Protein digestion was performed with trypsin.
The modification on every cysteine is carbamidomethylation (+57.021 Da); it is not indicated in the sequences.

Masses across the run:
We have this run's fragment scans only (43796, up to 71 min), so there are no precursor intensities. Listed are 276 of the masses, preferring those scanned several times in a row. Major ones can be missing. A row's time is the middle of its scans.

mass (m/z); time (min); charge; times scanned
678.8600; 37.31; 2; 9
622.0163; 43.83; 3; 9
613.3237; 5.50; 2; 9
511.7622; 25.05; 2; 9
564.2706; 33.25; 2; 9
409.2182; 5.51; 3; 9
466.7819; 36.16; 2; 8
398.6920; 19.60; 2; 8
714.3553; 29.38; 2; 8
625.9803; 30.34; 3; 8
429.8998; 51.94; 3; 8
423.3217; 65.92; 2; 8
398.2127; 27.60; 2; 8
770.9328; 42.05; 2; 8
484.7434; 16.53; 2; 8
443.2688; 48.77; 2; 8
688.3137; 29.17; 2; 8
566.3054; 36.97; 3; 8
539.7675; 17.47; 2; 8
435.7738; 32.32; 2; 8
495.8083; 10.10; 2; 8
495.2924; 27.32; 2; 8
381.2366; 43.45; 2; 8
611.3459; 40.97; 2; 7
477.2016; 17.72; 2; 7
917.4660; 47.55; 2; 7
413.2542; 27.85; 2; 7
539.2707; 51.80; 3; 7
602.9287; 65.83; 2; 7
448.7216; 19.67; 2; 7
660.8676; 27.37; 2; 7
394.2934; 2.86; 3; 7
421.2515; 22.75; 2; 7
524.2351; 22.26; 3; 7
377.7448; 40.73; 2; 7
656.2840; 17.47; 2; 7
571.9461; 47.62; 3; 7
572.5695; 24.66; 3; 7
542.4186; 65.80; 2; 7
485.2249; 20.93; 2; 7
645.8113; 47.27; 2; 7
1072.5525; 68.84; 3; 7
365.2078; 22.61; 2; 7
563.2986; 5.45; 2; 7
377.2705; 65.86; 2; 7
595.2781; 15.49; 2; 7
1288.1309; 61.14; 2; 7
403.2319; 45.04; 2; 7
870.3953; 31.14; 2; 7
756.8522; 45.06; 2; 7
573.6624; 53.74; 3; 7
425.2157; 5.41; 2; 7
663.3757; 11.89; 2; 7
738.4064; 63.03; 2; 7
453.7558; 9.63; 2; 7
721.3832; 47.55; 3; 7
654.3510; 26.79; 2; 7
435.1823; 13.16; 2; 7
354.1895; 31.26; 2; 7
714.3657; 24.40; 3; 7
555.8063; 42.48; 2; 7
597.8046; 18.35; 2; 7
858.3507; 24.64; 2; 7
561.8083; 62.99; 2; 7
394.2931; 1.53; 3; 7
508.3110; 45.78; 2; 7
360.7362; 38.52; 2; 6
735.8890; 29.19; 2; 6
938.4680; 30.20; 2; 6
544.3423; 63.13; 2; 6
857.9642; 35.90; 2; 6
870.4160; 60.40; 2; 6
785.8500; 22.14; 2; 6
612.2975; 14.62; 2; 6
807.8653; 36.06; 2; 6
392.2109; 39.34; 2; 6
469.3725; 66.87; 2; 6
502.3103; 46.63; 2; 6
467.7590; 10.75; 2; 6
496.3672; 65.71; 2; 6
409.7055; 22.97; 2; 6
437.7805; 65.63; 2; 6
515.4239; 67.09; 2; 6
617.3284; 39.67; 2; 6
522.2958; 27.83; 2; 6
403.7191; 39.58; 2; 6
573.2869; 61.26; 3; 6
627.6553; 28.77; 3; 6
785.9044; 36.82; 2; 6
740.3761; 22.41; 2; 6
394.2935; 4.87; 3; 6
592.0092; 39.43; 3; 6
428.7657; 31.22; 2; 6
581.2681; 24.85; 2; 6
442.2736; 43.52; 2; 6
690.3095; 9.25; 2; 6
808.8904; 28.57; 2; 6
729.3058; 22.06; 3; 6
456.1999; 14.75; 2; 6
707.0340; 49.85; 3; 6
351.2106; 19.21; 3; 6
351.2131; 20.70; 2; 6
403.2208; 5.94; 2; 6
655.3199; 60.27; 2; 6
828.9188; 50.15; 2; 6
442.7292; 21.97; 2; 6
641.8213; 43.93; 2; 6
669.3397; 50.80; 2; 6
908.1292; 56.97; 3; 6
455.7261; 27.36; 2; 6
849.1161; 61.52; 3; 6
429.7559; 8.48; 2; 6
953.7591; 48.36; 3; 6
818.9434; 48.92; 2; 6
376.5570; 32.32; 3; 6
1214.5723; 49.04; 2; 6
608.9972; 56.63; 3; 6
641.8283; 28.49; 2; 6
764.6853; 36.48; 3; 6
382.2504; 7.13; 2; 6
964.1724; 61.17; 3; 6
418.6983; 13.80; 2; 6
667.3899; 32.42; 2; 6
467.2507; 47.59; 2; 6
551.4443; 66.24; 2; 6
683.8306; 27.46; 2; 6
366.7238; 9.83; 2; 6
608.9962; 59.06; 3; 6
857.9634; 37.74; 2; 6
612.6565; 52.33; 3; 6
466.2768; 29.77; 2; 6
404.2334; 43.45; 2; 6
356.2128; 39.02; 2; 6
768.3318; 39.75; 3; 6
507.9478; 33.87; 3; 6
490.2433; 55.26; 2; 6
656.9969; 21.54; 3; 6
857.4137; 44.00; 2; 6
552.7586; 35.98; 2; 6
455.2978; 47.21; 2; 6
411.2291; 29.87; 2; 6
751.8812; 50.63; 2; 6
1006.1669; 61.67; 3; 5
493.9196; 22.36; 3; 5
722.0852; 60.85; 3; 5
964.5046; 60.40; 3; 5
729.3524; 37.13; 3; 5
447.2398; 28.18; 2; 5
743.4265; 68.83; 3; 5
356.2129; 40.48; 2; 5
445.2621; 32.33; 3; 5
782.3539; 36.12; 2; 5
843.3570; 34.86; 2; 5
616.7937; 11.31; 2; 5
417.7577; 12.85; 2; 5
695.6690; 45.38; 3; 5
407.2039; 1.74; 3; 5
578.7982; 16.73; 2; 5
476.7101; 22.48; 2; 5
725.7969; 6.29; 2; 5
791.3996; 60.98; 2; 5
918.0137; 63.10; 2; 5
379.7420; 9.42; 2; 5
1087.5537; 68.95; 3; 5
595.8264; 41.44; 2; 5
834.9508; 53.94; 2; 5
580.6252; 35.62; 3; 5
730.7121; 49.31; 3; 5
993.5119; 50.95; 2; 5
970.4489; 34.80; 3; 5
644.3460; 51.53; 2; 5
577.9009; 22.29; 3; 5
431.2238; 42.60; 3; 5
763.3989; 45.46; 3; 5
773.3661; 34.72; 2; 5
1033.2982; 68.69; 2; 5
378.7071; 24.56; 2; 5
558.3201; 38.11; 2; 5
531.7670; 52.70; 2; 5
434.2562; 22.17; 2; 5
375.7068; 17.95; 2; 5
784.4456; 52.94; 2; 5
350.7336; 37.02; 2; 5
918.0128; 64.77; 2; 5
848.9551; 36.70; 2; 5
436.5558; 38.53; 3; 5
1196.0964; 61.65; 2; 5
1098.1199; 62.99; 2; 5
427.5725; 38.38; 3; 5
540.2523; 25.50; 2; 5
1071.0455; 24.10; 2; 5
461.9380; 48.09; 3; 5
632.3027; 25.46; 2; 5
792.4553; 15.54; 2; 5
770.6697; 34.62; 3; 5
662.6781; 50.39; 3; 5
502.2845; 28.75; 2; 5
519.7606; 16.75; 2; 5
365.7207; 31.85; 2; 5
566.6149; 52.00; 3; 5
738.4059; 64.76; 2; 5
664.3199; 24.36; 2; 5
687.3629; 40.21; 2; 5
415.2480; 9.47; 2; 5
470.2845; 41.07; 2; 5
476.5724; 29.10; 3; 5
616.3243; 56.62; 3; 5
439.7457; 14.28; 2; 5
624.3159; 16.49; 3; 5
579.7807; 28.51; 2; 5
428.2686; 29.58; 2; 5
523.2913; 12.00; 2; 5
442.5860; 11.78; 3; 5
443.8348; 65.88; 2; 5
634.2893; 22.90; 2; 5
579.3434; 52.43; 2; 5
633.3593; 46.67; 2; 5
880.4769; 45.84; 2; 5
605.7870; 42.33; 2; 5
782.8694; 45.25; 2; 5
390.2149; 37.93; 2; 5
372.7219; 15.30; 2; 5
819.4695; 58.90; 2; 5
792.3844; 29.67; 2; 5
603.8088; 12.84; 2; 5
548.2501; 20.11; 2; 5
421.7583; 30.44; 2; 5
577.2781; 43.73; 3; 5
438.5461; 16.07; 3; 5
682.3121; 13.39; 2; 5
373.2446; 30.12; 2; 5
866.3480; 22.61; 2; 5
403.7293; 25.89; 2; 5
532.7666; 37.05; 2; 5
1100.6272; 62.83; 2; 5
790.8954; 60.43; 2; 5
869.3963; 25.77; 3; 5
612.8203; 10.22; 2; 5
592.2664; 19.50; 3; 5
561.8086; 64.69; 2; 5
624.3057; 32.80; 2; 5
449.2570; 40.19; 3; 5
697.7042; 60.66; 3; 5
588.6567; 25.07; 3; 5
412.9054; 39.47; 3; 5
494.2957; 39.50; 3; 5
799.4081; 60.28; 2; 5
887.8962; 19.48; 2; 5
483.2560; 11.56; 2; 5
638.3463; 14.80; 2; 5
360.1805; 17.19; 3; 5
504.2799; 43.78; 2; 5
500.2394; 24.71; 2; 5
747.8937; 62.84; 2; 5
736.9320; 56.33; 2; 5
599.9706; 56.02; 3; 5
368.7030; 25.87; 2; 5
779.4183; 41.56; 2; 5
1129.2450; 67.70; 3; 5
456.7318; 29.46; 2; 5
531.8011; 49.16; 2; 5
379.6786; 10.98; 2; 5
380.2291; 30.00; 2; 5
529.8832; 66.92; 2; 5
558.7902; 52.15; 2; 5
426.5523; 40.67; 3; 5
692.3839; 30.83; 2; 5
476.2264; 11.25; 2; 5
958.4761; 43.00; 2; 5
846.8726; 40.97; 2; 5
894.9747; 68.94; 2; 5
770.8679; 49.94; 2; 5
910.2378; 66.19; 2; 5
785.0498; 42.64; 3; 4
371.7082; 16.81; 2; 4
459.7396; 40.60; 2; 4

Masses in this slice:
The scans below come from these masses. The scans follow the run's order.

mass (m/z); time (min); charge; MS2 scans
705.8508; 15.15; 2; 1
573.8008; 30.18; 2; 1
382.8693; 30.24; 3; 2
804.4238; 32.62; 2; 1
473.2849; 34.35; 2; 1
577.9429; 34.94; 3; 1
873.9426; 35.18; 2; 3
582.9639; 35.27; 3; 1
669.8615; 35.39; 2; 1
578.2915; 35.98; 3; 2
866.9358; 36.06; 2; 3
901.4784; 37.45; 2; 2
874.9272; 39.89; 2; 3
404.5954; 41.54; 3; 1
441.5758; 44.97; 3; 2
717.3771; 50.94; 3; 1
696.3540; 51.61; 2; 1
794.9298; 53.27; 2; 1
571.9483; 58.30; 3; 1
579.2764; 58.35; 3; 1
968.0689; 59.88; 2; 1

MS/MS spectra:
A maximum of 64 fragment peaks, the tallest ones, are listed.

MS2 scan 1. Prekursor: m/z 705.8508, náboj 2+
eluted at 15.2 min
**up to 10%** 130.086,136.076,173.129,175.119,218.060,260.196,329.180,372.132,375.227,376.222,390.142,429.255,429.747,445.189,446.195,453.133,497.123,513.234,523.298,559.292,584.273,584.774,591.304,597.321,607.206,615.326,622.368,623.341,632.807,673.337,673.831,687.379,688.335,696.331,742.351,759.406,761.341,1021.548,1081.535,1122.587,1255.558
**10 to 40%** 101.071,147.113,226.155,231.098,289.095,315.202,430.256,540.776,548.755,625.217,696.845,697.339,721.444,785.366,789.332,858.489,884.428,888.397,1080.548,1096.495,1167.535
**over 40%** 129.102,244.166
Match: CGATYHVVHAAPK
Conf.: 99%
Peaks accounted for:
147.113,y1
244.166,y2
315.202,y3
523.298,y5
622.368,y6
721.444,y7
858.489,y8
429.747,y8^2
1021.548,y9
1122.587,y10
597.321,y11^2
218.060,b2
289.095,b3
390.142,b4
789.332,b7
888.397,b8
513.234,b9^2
1096.495,b10
548.755,b10^2
1167.535,b11
584.273,b11^2
632.807,b12^2
129.102,y1-H2O
130.086,y1-NH3
226.155,y2-H2O
372.132,b4-H2O
761.341,a7
696.845,precursor-H2O^2
697.339,precursor-NH3^2
136.076,imm. Y
584.774,b11^2 isotope

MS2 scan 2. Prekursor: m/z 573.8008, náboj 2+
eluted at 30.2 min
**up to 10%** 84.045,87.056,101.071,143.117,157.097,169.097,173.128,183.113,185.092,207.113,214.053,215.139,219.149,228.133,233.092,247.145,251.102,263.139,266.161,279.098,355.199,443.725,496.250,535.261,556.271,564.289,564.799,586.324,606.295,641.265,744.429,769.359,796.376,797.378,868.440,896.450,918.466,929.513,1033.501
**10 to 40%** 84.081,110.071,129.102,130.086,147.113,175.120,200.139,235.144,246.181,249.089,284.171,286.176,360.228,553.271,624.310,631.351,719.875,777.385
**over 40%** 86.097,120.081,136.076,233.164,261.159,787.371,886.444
Match: LFVYAGPDHK
Conf.: 99%
Peaks accounted for:
147.113,y1
284.171,y2
496.250,y4
553.271,y5
624.310,y6
787.371,y7
886.444,y8
443.725,y8^2
1033.501,y9
261.159,b2
360.228,b3
129.102,y1-H2O
130.086,y1-NH3
266.161,y2-H2O
535.261,y5-H2O
606.295,y6-H2O
769.359,y7-H2O
233.164,a2
564.799,precursor-H2O^2
219.149,FV-CO internal
235.144,VY-CO internal
247.145,FV internal
263.139,VY internal
84.081,imm. K-NH3
86.097,imm. L/I
110.071,imm. H
120.081,imm. F
136.076,imm. Y

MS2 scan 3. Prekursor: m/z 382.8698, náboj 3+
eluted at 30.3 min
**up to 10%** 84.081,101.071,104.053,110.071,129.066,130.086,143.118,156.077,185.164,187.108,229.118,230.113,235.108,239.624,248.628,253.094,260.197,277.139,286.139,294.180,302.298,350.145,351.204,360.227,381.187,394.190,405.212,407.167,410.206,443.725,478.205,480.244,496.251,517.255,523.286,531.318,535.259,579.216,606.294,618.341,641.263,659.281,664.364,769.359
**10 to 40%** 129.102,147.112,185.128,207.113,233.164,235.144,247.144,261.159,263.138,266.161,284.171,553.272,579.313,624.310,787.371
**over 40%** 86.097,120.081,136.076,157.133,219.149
The same neutral mass as scan 2, at another charge and at about the same time. Shared peaks include scan 2's b3, y1, y2, y4, y5, y6, y7 and y8^2.
Match: LFVYAGPDHK
Conf.: 99%
Peaks accounted for:
147.112,y1
284.171,y2
496.251,y4
248.628,y4^2
553.272,y5
277.139,y5^2
624.310,y6
787.371,y7
394.190,y7^2
443.725,y8^2
517.255,y9^2
261.159,b2
360.227,b3
523.286,b4
129.102,y1-H2O
130.086,y1-NH3
266.161,y2-H2O
381.187,y3-H2O
239.624,y4-H2O^2
535.259,y5-H2O
606.294,y6-H2O
769.359,y7-H2O
233.164,a2
101.071,AG-CO internal
129.066,AG internal
207.113,YA-CO internal
219.149,FV-CO internal
235.108,YA internal
235.144,VY-CO internal
247.144,FV internal
253.094,DH internal
263.138,VY internal
350.145,PDH internal
407.167,GPDH internal
410.206,FVY internal
84.081,imm. K-NH3
86.097,imm. L/I
110.071,imm. H
120.081,imm. F
136.076,imm. Y

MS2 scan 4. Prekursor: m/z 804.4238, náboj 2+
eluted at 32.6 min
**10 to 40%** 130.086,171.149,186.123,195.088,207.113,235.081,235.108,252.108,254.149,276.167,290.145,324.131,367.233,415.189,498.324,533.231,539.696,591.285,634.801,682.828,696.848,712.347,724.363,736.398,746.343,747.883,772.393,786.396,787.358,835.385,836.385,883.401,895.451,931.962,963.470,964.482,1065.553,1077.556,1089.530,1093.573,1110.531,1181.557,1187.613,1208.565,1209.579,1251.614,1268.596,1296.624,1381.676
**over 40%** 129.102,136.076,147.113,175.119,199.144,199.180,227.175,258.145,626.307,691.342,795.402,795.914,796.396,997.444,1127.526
Match: IILSAINHNVNEDR
Conf.: 90%
Peaks accounted for:
175.119,y1
290.145,y2
533.231,y4
746.343,y6
883.401,y7
997.444,y8
1110.531,y9
1181.557,y10
591.285,y10^2
1268.596,y11
634.801,y11^2
1381.676,y12
691.342,y12^2
747.883,y13^2
227.175,b2
498.324,b5
682.828,y12-NH3^2
199.180,a2
795.914,precursor-NH3^2

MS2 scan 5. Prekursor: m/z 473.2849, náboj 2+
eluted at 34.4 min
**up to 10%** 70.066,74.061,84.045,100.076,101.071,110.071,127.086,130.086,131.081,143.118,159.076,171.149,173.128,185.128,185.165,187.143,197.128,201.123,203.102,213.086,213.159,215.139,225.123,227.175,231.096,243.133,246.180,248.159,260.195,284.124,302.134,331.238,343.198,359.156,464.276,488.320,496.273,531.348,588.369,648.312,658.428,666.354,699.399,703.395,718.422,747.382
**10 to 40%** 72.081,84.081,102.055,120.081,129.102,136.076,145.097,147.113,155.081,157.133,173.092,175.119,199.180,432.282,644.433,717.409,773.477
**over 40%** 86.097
Match: ATELVTALK
Conf.: 99%
Peaks accounted for:
147.113,y1
260.195,y2
331.238,y3
432.282,y4
531.348,y5
644.433,y6
773.477,y7
173.092,b2
302.134,b3
129.102,y1-H2O
130.086,y1-NH3
155.081,b2-H2O
284.124,b3-H2O
496.273,b5-H2O
145.097,a2
464.276,precursor-H2O^2
157.133,AL-CO internal
173.128,VT-CO internal
185.128,AL internal
185.165,LV-CO internal
201.123,VT internal
203.102,TE-CO internal
213.086,TE-H2O internal
213.159,LV internal
215.139,EL-CO internal
225.123,EL-H2O internal
231.096,TE internal
243.133,EL internal
72.081,imm. V
74.061,imm. T
84.045,imm. E-H2O
84.081,imm. K-NH3
86.097,imm. L/I
102.055,imm. E

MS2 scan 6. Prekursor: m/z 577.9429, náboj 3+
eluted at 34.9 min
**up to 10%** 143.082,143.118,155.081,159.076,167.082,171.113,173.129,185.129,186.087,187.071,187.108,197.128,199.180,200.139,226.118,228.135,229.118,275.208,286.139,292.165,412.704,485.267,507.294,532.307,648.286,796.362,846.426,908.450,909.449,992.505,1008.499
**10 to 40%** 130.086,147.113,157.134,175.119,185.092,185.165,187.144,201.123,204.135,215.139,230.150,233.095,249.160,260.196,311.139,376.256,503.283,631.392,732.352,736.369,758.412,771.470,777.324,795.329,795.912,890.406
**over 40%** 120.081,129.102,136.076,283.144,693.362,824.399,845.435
Match: EMYKNEIMDAMTKK
Conf.: 99%
Peaks accounted for:
147.113,y1
275.208,y2
376.256,y3
507.294,y4
693.362,y6
824.399,y7
412.704,y7^2
736.369,y12^2
795.329,b6
129.102,y1-H2O
130.086,y1-NH3
648.286,b5-H2O
777.324,b6-H2O
890.406,b7-H2O
233.095,a2
136.076,imm. Y

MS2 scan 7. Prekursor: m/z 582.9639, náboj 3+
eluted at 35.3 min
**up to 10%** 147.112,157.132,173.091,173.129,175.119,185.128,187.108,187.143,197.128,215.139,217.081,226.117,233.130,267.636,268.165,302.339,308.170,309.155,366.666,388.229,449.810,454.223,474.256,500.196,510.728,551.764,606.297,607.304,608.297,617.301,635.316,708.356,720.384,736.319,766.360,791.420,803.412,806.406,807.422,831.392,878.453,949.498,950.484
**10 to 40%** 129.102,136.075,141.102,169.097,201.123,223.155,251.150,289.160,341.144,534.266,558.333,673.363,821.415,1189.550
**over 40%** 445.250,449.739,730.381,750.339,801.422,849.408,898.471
Match: unidentified

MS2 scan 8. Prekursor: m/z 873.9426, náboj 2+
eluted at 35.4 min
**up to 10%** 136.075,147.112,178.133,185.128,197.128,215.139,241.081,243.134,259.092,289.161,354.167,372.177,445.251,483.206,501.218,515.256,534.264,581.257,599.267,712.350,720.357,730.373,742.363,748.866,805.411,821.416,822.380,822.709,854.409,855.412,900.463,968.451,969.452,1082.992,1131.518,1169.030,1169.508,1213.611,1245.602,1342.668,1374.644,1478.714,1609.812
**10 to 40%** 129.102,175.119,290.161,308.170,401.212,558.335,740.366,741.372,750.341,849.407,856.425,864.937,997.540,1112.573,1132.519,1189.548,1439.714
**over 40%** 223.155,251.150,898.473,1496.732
Match: not identified

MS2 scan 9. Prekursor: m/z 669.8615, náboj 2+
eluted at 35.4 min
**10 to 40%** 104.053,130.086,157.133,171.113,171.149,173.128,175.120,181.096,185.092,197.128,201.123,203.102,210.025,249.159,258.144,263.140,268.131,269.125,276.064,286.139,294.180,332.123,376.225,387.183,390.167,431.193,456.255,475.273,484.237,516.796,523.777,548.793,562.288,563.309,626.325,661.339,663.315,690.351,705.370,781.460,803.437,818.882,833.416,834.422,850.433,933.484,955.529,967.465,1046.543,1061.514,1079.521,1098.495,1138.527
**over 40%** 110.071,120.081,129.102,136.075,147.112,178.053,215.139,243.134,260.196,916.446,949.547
Match: LEM[+15.9949]PAGVHIDIK
Conf.: 90%
Peaks accounted for:
147.112,y1
260.196,y2
781.460,y7
949.547,y9
475.273,y9^2
548.793,y10^2
243.134,b2
390.167,b3
1079.521,b10
129.102,y1-H2O
130.086,y1-NH3
516.796,y10-CH4SO^2
1061.514,b10-H2O
215.139,a2
661.339,precursor-NH3^2
104.053,imm. M
110.071,imm. H

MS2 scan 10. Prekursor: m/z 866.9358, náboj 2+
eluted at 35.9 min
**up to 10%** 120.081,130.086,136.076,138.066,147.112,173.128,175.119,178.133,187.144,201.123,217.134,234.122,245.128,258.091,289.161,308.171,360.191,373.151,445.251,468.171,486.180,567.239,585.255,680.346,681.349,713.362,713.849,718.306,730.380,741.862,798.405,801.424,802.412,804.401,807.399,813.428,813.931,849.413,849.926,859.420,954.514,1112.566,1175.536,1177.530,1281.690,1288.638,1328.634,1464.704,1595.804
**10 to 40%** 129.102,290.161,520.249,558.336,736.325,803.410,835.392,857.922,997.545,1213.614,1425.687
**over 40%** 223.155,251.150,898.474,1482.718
Match: YIGADTDVPAGDIGVGGR
Conf.: 90%
Peaks accounted for:
175.119,y1
289.161,y3
445.251,y5
558.336,y6
730.380,y8
801.424,y9
898.474,y10
997.545,y11
1112.566,y12
1213.614,y13
1328.634,y14
520.249,b5
736.325,b7
835.392,b8
1175.536,b12
713.362,y8-NH3
718.306,b7-H2O
857.922,precursor-H2O^2
136.076,imm. Y

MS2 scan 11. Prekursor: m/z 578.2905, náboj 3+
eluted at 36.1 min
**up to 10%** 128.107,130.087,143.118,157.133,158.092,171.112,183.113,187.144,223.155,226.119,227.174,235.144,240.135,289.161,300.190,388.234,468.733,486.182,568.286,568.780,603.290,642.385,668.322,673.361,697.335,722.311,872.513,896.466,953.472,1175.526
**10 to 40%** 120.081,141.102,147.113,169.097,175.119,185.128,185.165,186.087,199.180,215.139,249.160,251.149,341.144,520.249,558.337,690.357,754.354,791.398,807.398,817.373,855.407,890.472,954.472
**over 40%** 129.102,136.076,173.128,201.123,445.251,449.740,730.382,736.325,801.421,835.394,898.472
Same neutral mass as scan 10, at another charge and at about the same time. Shared peaks include scan 10's b12, y1, y3, y5, y6, y8, y9 and y10.
Match: YIGADTDVPAGDIGVGGR
Conf.: 99%
Peaks accounted for:
175.119,y1
289.161,y3
388.234,y4
445.251,y5
558.337,y6
673.361,y7
730.382,y8
801.421,y9
898.472,y10
449.740,y10^2
520.249,b5
736.325,b7
835.394,b8
1175.526,b12
158.092,y1-NH3
817.373,b8-H2O
249.160,a2
141.102,PA-CO internal
143.118,IG-CO internal
169.097,PA internal
171.112,IG internal
226.119,PAG internal
341.144,PAGD internal
136.076,imm. Y

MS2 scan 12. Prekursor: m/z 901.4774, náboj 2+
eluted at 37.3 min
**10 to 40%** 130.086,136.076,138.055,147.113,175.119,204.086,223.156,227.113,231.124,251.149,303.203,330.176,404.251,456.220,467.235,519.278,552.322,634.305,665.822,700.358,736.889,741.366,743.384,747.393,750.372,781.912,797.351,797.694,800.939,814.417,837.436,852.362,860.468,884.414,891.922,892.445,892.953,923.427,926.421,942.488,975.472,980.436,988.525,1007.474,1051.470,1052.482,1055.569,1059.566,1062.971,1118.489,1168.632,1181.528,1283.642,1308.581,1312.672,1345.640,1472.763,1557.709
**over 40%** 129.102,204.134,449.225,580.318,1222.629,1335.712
Match: SNKHIYAQIIDDTVGK
Conf.: 99%
Peaks accounted for:
147.113,y1
204.134,y2
303.203,y3
404.251,y4
519.278,y5
634.305,y6
747.393,y7
860.468,y8
988.525,y9
1059.566,y10
1222.629,y11
1335.712,y12
1472.763,y13
736.889,y13^2
800.939,y14^2
330.176,b3
467.235,b4
580.318,b5
743.384,b6
814.417,b7
942.488,b8
1055.569,b9
1168.632,b10
750.372,b13^2
129.102,y1-H2O
130.086,y1-NH3
449.225,b4-H2O
741.366,b13-H2O^2
552.322,a5
892.953,precursor-NH3^2
223.156,HI-CO internal
251.149,HI internal
136.076,imm. Y

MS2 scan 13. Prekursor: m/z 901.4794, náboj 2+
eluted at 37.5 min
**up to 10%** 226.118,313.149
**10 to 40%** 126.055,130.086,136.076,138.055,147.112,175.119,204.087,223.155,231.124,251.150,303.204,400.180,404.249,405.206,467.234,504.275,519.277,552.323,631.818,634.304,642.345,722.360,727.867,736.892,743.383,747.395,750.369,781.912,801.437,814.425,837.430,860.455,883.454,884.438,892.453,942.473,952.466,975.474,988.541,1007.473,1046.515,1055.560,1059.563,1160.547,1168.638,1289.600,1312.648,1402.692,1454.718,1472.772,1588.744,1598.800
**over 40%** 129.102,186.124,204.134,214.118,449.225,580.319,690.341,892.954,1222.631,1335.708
The same precursor as scan 12 and at about the same time. Shared peaks include scan 12's y6, y7, y9, y10, y11, y12, y13 and y13^2.
Match: SNKHIYAQIIDDTVGK
Conf.: 99%
Peaks accounted for:
147.112,y1
204.134,y2
303.204,y3
404.249,y4
519.277,y5
634.304,y6
747.395,y7
988.541,y9
1059.563,y10
1222.631,y11
1335.708,y12
1472.772,y13
736.892,y13^2
467.234,b4
580.319,b5
743.383,b6
814.425,b7
942.473,b8
1055.560,b9
1168.638,b10
642.345,b11^2
750.369,b13^2
1598.800,b14
129.102,y1-H2O
130.086,y1-NH3
186.124,y2-H2O
313.149,b3-NH3
449.225,b4-H2O
552.323,a5
892.954,precursor-NH3^2
223.155,HI-CO internal
251.150,HI internal
136.076,imm. Y

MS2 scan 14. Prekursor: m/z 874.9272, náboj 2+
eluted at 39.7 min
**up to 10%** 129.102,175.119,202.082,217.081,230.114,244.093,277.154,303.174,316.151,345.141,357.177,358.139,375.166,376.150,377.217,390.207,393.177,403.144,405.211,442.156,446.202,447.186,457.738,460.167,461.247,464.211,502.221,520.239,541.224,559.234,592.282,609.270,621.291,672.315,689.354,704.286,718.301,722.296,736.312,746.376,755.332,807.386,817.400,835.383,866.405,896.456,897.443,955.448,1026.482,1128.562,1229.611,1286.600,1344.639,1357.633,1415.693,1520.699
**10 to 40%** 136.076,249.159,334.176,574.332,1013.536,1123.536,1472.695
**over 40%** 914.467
Match: not identified

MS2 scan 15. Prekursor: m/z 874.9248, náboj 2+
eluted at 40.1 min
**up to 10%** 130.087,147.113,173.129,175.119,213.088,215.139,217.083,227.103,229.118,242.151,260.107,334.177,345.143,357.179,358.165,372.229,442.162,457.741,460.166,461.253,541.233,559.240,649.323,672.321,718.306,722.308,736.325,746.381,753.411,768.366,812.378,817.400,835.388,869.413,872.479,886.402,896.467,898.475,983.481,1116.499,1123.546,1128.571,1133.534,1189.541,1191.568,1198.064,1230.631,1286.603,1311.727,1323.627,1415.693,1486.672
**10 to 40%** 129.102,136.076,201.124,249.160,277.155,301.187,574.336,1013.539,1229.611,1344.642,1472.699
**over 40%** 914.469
Match: unidentified

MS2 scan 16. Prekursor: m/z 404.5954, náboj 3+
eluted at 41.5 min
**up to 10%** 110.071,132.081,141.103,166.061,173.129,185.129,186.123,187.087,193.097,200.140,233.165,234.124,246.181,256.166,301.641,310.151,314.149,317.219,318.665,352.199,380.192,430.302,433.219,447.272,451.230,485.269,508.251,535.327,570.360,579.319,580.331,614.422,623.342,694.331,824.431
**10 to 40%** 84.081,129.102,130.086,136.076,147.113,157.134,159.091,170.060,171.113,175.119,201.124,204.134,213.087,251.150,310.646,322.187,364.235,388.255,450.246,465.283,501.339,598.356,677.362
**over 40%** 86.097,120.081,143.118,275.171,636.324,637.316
Match: IAASALALIAGIK
Conf.: 95%
Peaks accounted for:
147.113,y1
317.219,y3
388.255,y4
501.339,y5
614.422,y6
185.129,b2
256.166,b3
598.356,b7
129.102,y1-H2O
130.086,y1-NH3
157.134,a2
570.360,a7
84.081,imm. K-NH3
86.097,imm. L/I
Probable co-eluting peptide: IHLTPDFIAGK (3+), giving y2 204.134, b2 251.150, y3 275.171, b3 364.235, b4 465.283, y5 535.327, b6 677.362, b7 824.431

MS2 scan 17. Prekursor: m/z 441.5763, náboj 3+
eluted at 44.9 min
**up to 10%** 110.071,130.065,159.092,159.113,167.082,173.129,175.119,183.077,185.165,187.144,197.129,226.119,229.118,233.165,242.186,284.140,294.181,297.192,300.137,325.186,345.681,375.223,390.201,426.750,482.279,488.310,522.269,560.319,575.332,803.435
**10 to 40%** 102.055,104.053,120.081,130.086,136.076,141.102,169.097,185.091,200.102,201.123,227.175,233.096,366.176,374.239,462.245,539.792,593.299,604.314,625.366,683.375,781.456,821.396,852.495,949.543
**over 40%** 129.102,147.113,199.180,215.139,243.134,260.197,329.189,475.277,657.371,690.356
Against scan 9, the neutral mass is about 16.00 Da lighter. The peaks in common include scan 9's b2, y1, y2, y7, y9 and y9^2.
Match: LEMPAGVHIDIK
Conf.: 99%
Peaks accounted for:
147.113,y1
260.197,y2
375.223,y3
488.310,y4
625.366,y5
781.456,y7
852.495,y8
426.750,y8^2
949.543,y9
475.277,y9^2
243.134,b2
129.102,y1-H2O
130.086,y1-NH3
242.186,y2-H2O
215.139,a2
141.102,PA-CO internal
169.097,PA internal
201.123,ID-CO internal
226.119,PAG internal
229.118,ID internal
300.137,MPA internal
325.186,PAGV internal
366.176,HID internal
462.245,PAGVH internal
575.332,PAGVHI internal
102.055,imm. E
104.053,imm. M
110.071,imm. H

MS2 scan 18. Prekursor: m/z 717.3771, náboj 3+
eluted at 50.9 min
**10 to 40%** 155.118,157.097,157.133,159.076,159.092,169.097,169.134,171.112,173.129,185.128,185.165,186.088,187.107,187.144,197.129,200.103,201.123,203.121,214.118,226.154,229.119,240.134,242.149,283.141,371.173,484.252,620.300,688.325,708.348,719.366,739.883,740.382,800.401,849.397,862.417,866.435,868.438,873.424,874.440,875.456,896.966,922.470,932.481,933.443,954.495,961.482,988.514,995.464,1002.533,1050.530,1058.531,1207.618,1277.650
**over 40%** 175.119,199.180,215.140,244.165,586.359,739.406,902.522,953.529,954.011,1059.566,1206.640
Match: VGGAQAIAAMAFGTESVPKVDK isolated at M+3
Conf.: 90%
Peaks accounted for:
586.359,y5
1002.533,y9
1059.566,y10
1206.640,y11
1277.650,y12
740.382,y14^2
157.097,b2
214.118,b3
484.252,b6
739.406,b9
186.088,GGA internal

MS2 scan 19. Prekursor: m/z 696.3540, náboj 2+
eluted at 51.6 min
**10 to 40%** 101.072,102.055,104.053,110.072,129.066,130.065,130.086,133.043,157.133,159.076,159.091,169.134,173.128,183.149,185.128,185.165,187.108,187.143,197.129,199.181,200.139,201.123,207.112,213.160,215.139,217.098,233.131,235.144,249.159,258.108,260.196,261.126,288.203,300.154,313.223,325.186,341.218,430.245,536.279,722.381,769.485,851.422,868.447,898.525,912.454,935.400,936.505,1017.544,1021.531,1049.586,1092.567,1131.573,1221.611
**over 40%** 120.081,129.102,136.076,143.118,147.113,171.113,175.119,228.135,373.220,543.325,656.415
Match: M[+15.9949]LNDQLMLLER
Conf.: 90%
Peaks accounted for:
175.119,y1
1017.544,y8
1131.573,y9
261.126,b2
197.129,b2-CH4SO
233.131,a2
101.072,imm. Q
102.055,imm. E
104.053,imm. M
Probable co-eluting peptide: AVEAGIESVVFDR (2+), giving b2 171.113, b3 300.154, y4 536.279, y6 722.381, y7 851.422, y9 1021.531, y10 1092.567, y11 1221.611

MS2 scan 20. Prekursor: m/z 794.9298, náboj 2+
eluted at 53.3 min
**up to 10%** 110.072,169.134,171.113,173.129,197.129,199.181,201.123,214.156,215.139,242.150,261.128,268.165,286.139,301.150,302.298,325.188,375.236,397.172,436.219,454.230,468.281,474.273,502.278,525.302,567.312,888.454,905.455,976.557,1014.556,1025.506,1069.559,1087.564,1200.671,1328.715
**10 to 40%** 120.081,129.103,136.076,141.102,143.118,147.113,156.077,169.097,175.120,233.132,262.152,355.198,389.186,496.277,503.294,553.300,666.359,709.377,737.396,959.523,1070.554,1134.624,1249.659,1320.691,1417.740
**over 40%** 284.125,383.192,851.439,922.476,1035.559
Match: M[+15.9949]IQIQPWESSLIK
Conf.: 90%
Peaks accounted for:
147.113,y1
959.523,y8
1087.564,y9
1200.671,y10
1328.715,y11
261.128,b2
389.186,b3
502.278,b4
129.103,y1-H2O
1069.559,y9-H2O
1070.554,y9-NH3
197.129,b2-CH4SO
325.188,b3-CH4SO
709.377,b6-H2O
233.132,a2
474.273,a4

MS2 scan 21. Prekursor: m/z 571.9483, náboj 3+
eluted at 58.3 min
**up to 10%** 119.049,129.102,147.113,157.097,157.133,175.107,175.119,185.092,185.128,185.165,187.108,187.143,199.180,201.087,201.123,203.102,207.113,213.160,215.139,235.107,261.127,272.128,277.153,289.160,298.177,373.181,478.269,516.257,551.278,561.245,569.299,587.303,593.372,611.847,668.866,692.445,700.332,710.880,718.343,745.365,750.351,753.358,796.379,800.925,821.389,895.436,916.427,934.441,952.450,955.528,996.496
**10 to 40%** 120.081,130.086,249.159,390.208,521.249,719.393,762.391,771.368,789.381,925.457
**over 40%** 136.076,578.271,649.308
Match: TTLAEAMAYLAGMTNR
Conf.: 99%
Peaks accounted for:
175.119,y1
289.160,y2
390.208,y3
521.249,y4
261.127,y4^2
578.271,y5
649.308,y6
762.391,y7
925.457,y8
996.496,y9
203.102,b2
587.303,b6
718.343,b7
789.381,b8
952.450,b9
373.181,y3-NH3
561.245,y5-NH3
745.365,y7-NH3
185.092,b2-H2O
298.177,b3-H2O
569.299,b6-H2O
700.332,b7-H2O
771.368,b8-H2O
934.441,b9-H2O
175.107,a2
157.133,LA-CO internal
185.128,LA internal
187.143,TL-CO internal
201.087,AE internal
207.113,AY-CO internal
215.139,TL internal
235.107,AY internal
249.159,YL-CO internal
277.153,YL internal
136.076,imm. Y

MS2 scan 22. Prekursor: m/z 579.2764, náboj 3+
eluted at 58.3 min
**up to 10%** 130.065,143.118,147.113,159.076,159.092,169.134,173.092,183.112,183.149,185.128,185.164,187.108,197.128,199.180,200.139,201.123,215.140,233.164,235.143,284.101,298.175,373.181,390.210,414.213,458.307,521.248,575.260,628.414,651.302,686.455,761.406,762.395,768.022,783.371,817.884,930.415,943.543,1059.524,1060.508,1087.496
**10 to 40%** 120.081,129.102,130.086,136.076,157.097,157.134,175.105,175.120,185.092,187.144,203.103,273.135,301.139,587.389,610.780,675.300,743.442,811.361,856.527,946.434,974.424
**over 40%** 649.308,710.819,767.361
Match: no reliable match

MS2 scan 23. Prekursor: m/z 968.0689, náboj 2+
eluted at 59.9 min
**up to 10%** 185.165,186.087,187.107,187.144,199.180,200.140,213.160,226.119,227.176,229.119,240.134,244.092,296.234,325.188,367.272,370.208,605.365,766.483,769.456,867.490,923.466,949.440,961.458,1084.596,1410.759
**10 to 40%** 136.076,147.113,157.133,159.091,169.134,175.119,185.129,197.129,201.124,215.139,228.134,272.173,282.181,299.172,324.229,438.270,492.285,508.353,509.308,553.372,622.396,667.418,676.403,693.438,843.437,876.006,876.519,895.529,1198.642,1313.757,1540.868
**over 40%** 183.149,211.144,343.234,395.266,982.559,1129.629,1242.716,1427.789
Match: ALPLINALFSEVNPIPVK
Conf.: 99%
Peaks accounted for:
147.113,y1
343.234,y3
553.372,y5
667.418,y6
766.483,y7
895.529,y8
982.559,y9
1129.629,y10
1242.716,y11
1313.757,y12
1427.789,y13
1540.868,y14
876.006,y16^2
185.129,b2
282.181,b3
395.266,b4
508.353,b5
622.396,b6
693.438,b7
1410.759,y13-NH3
867.490,y16-NH3^2
605.365,b6-NH3
676.403,b7-NH3
157.133,a2
367.272,a4
169.134,PV-CO internal
183.149,LP-CO internal
186.087,NA internal
197.129,PV internal
199.180,LI-CO internal
200.140,IN-CO internal
201.124,EV-CO internal
211.144,LP internal
227.176,LI internal
228.134,IN internal
229.119,EV internal
299.172,INA internal
324.229,LPL internal
325.188,NPI internal
438.270,PLIN internal
509.308,PLINA internal

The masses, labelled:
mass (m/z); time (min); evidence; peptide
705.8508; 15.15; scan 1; CGATYHVVHAAPK
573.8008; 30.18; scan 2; LFVYAGPDHK
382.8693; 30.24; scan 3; LFVYAGPDHK
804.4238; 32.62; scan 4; IILSAINHNVNEDR
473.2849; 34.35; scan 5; ATELVTALK
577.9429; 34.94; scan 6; EMYKNEIMDAMTKK
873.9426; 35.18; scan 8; unlabelled
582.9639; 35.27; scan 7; unlabelled
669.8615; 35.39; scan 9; LEM[+15.9949]PAGVHIDIK
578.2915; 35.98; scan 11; YIGADTDVPAGDIGVGGR
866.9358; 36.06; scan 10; YIGADTDVPAGDIGVGGR
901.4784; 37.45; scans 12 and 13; SNKHIYAQIIDDTVGK
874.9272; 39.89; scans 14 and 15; unlabelled
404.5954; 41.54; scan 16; IAASALALIAGIK
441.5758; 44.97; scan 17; LEMPAGVHIDIK
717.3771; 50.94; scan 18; VGGAQAIAAMAFGTESVPKVDK isolated at M+3
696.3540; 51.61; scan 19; M[+15.9949]LNDQLMLLER
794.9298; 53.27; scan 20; M[+15.9949]IQIQPWESSLIK
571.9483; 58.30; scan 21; TTLAEAMAYLAGMTNR
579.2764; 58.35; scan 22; unlabelled
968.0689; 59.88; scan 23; ALPLINALFSEVNPIPVK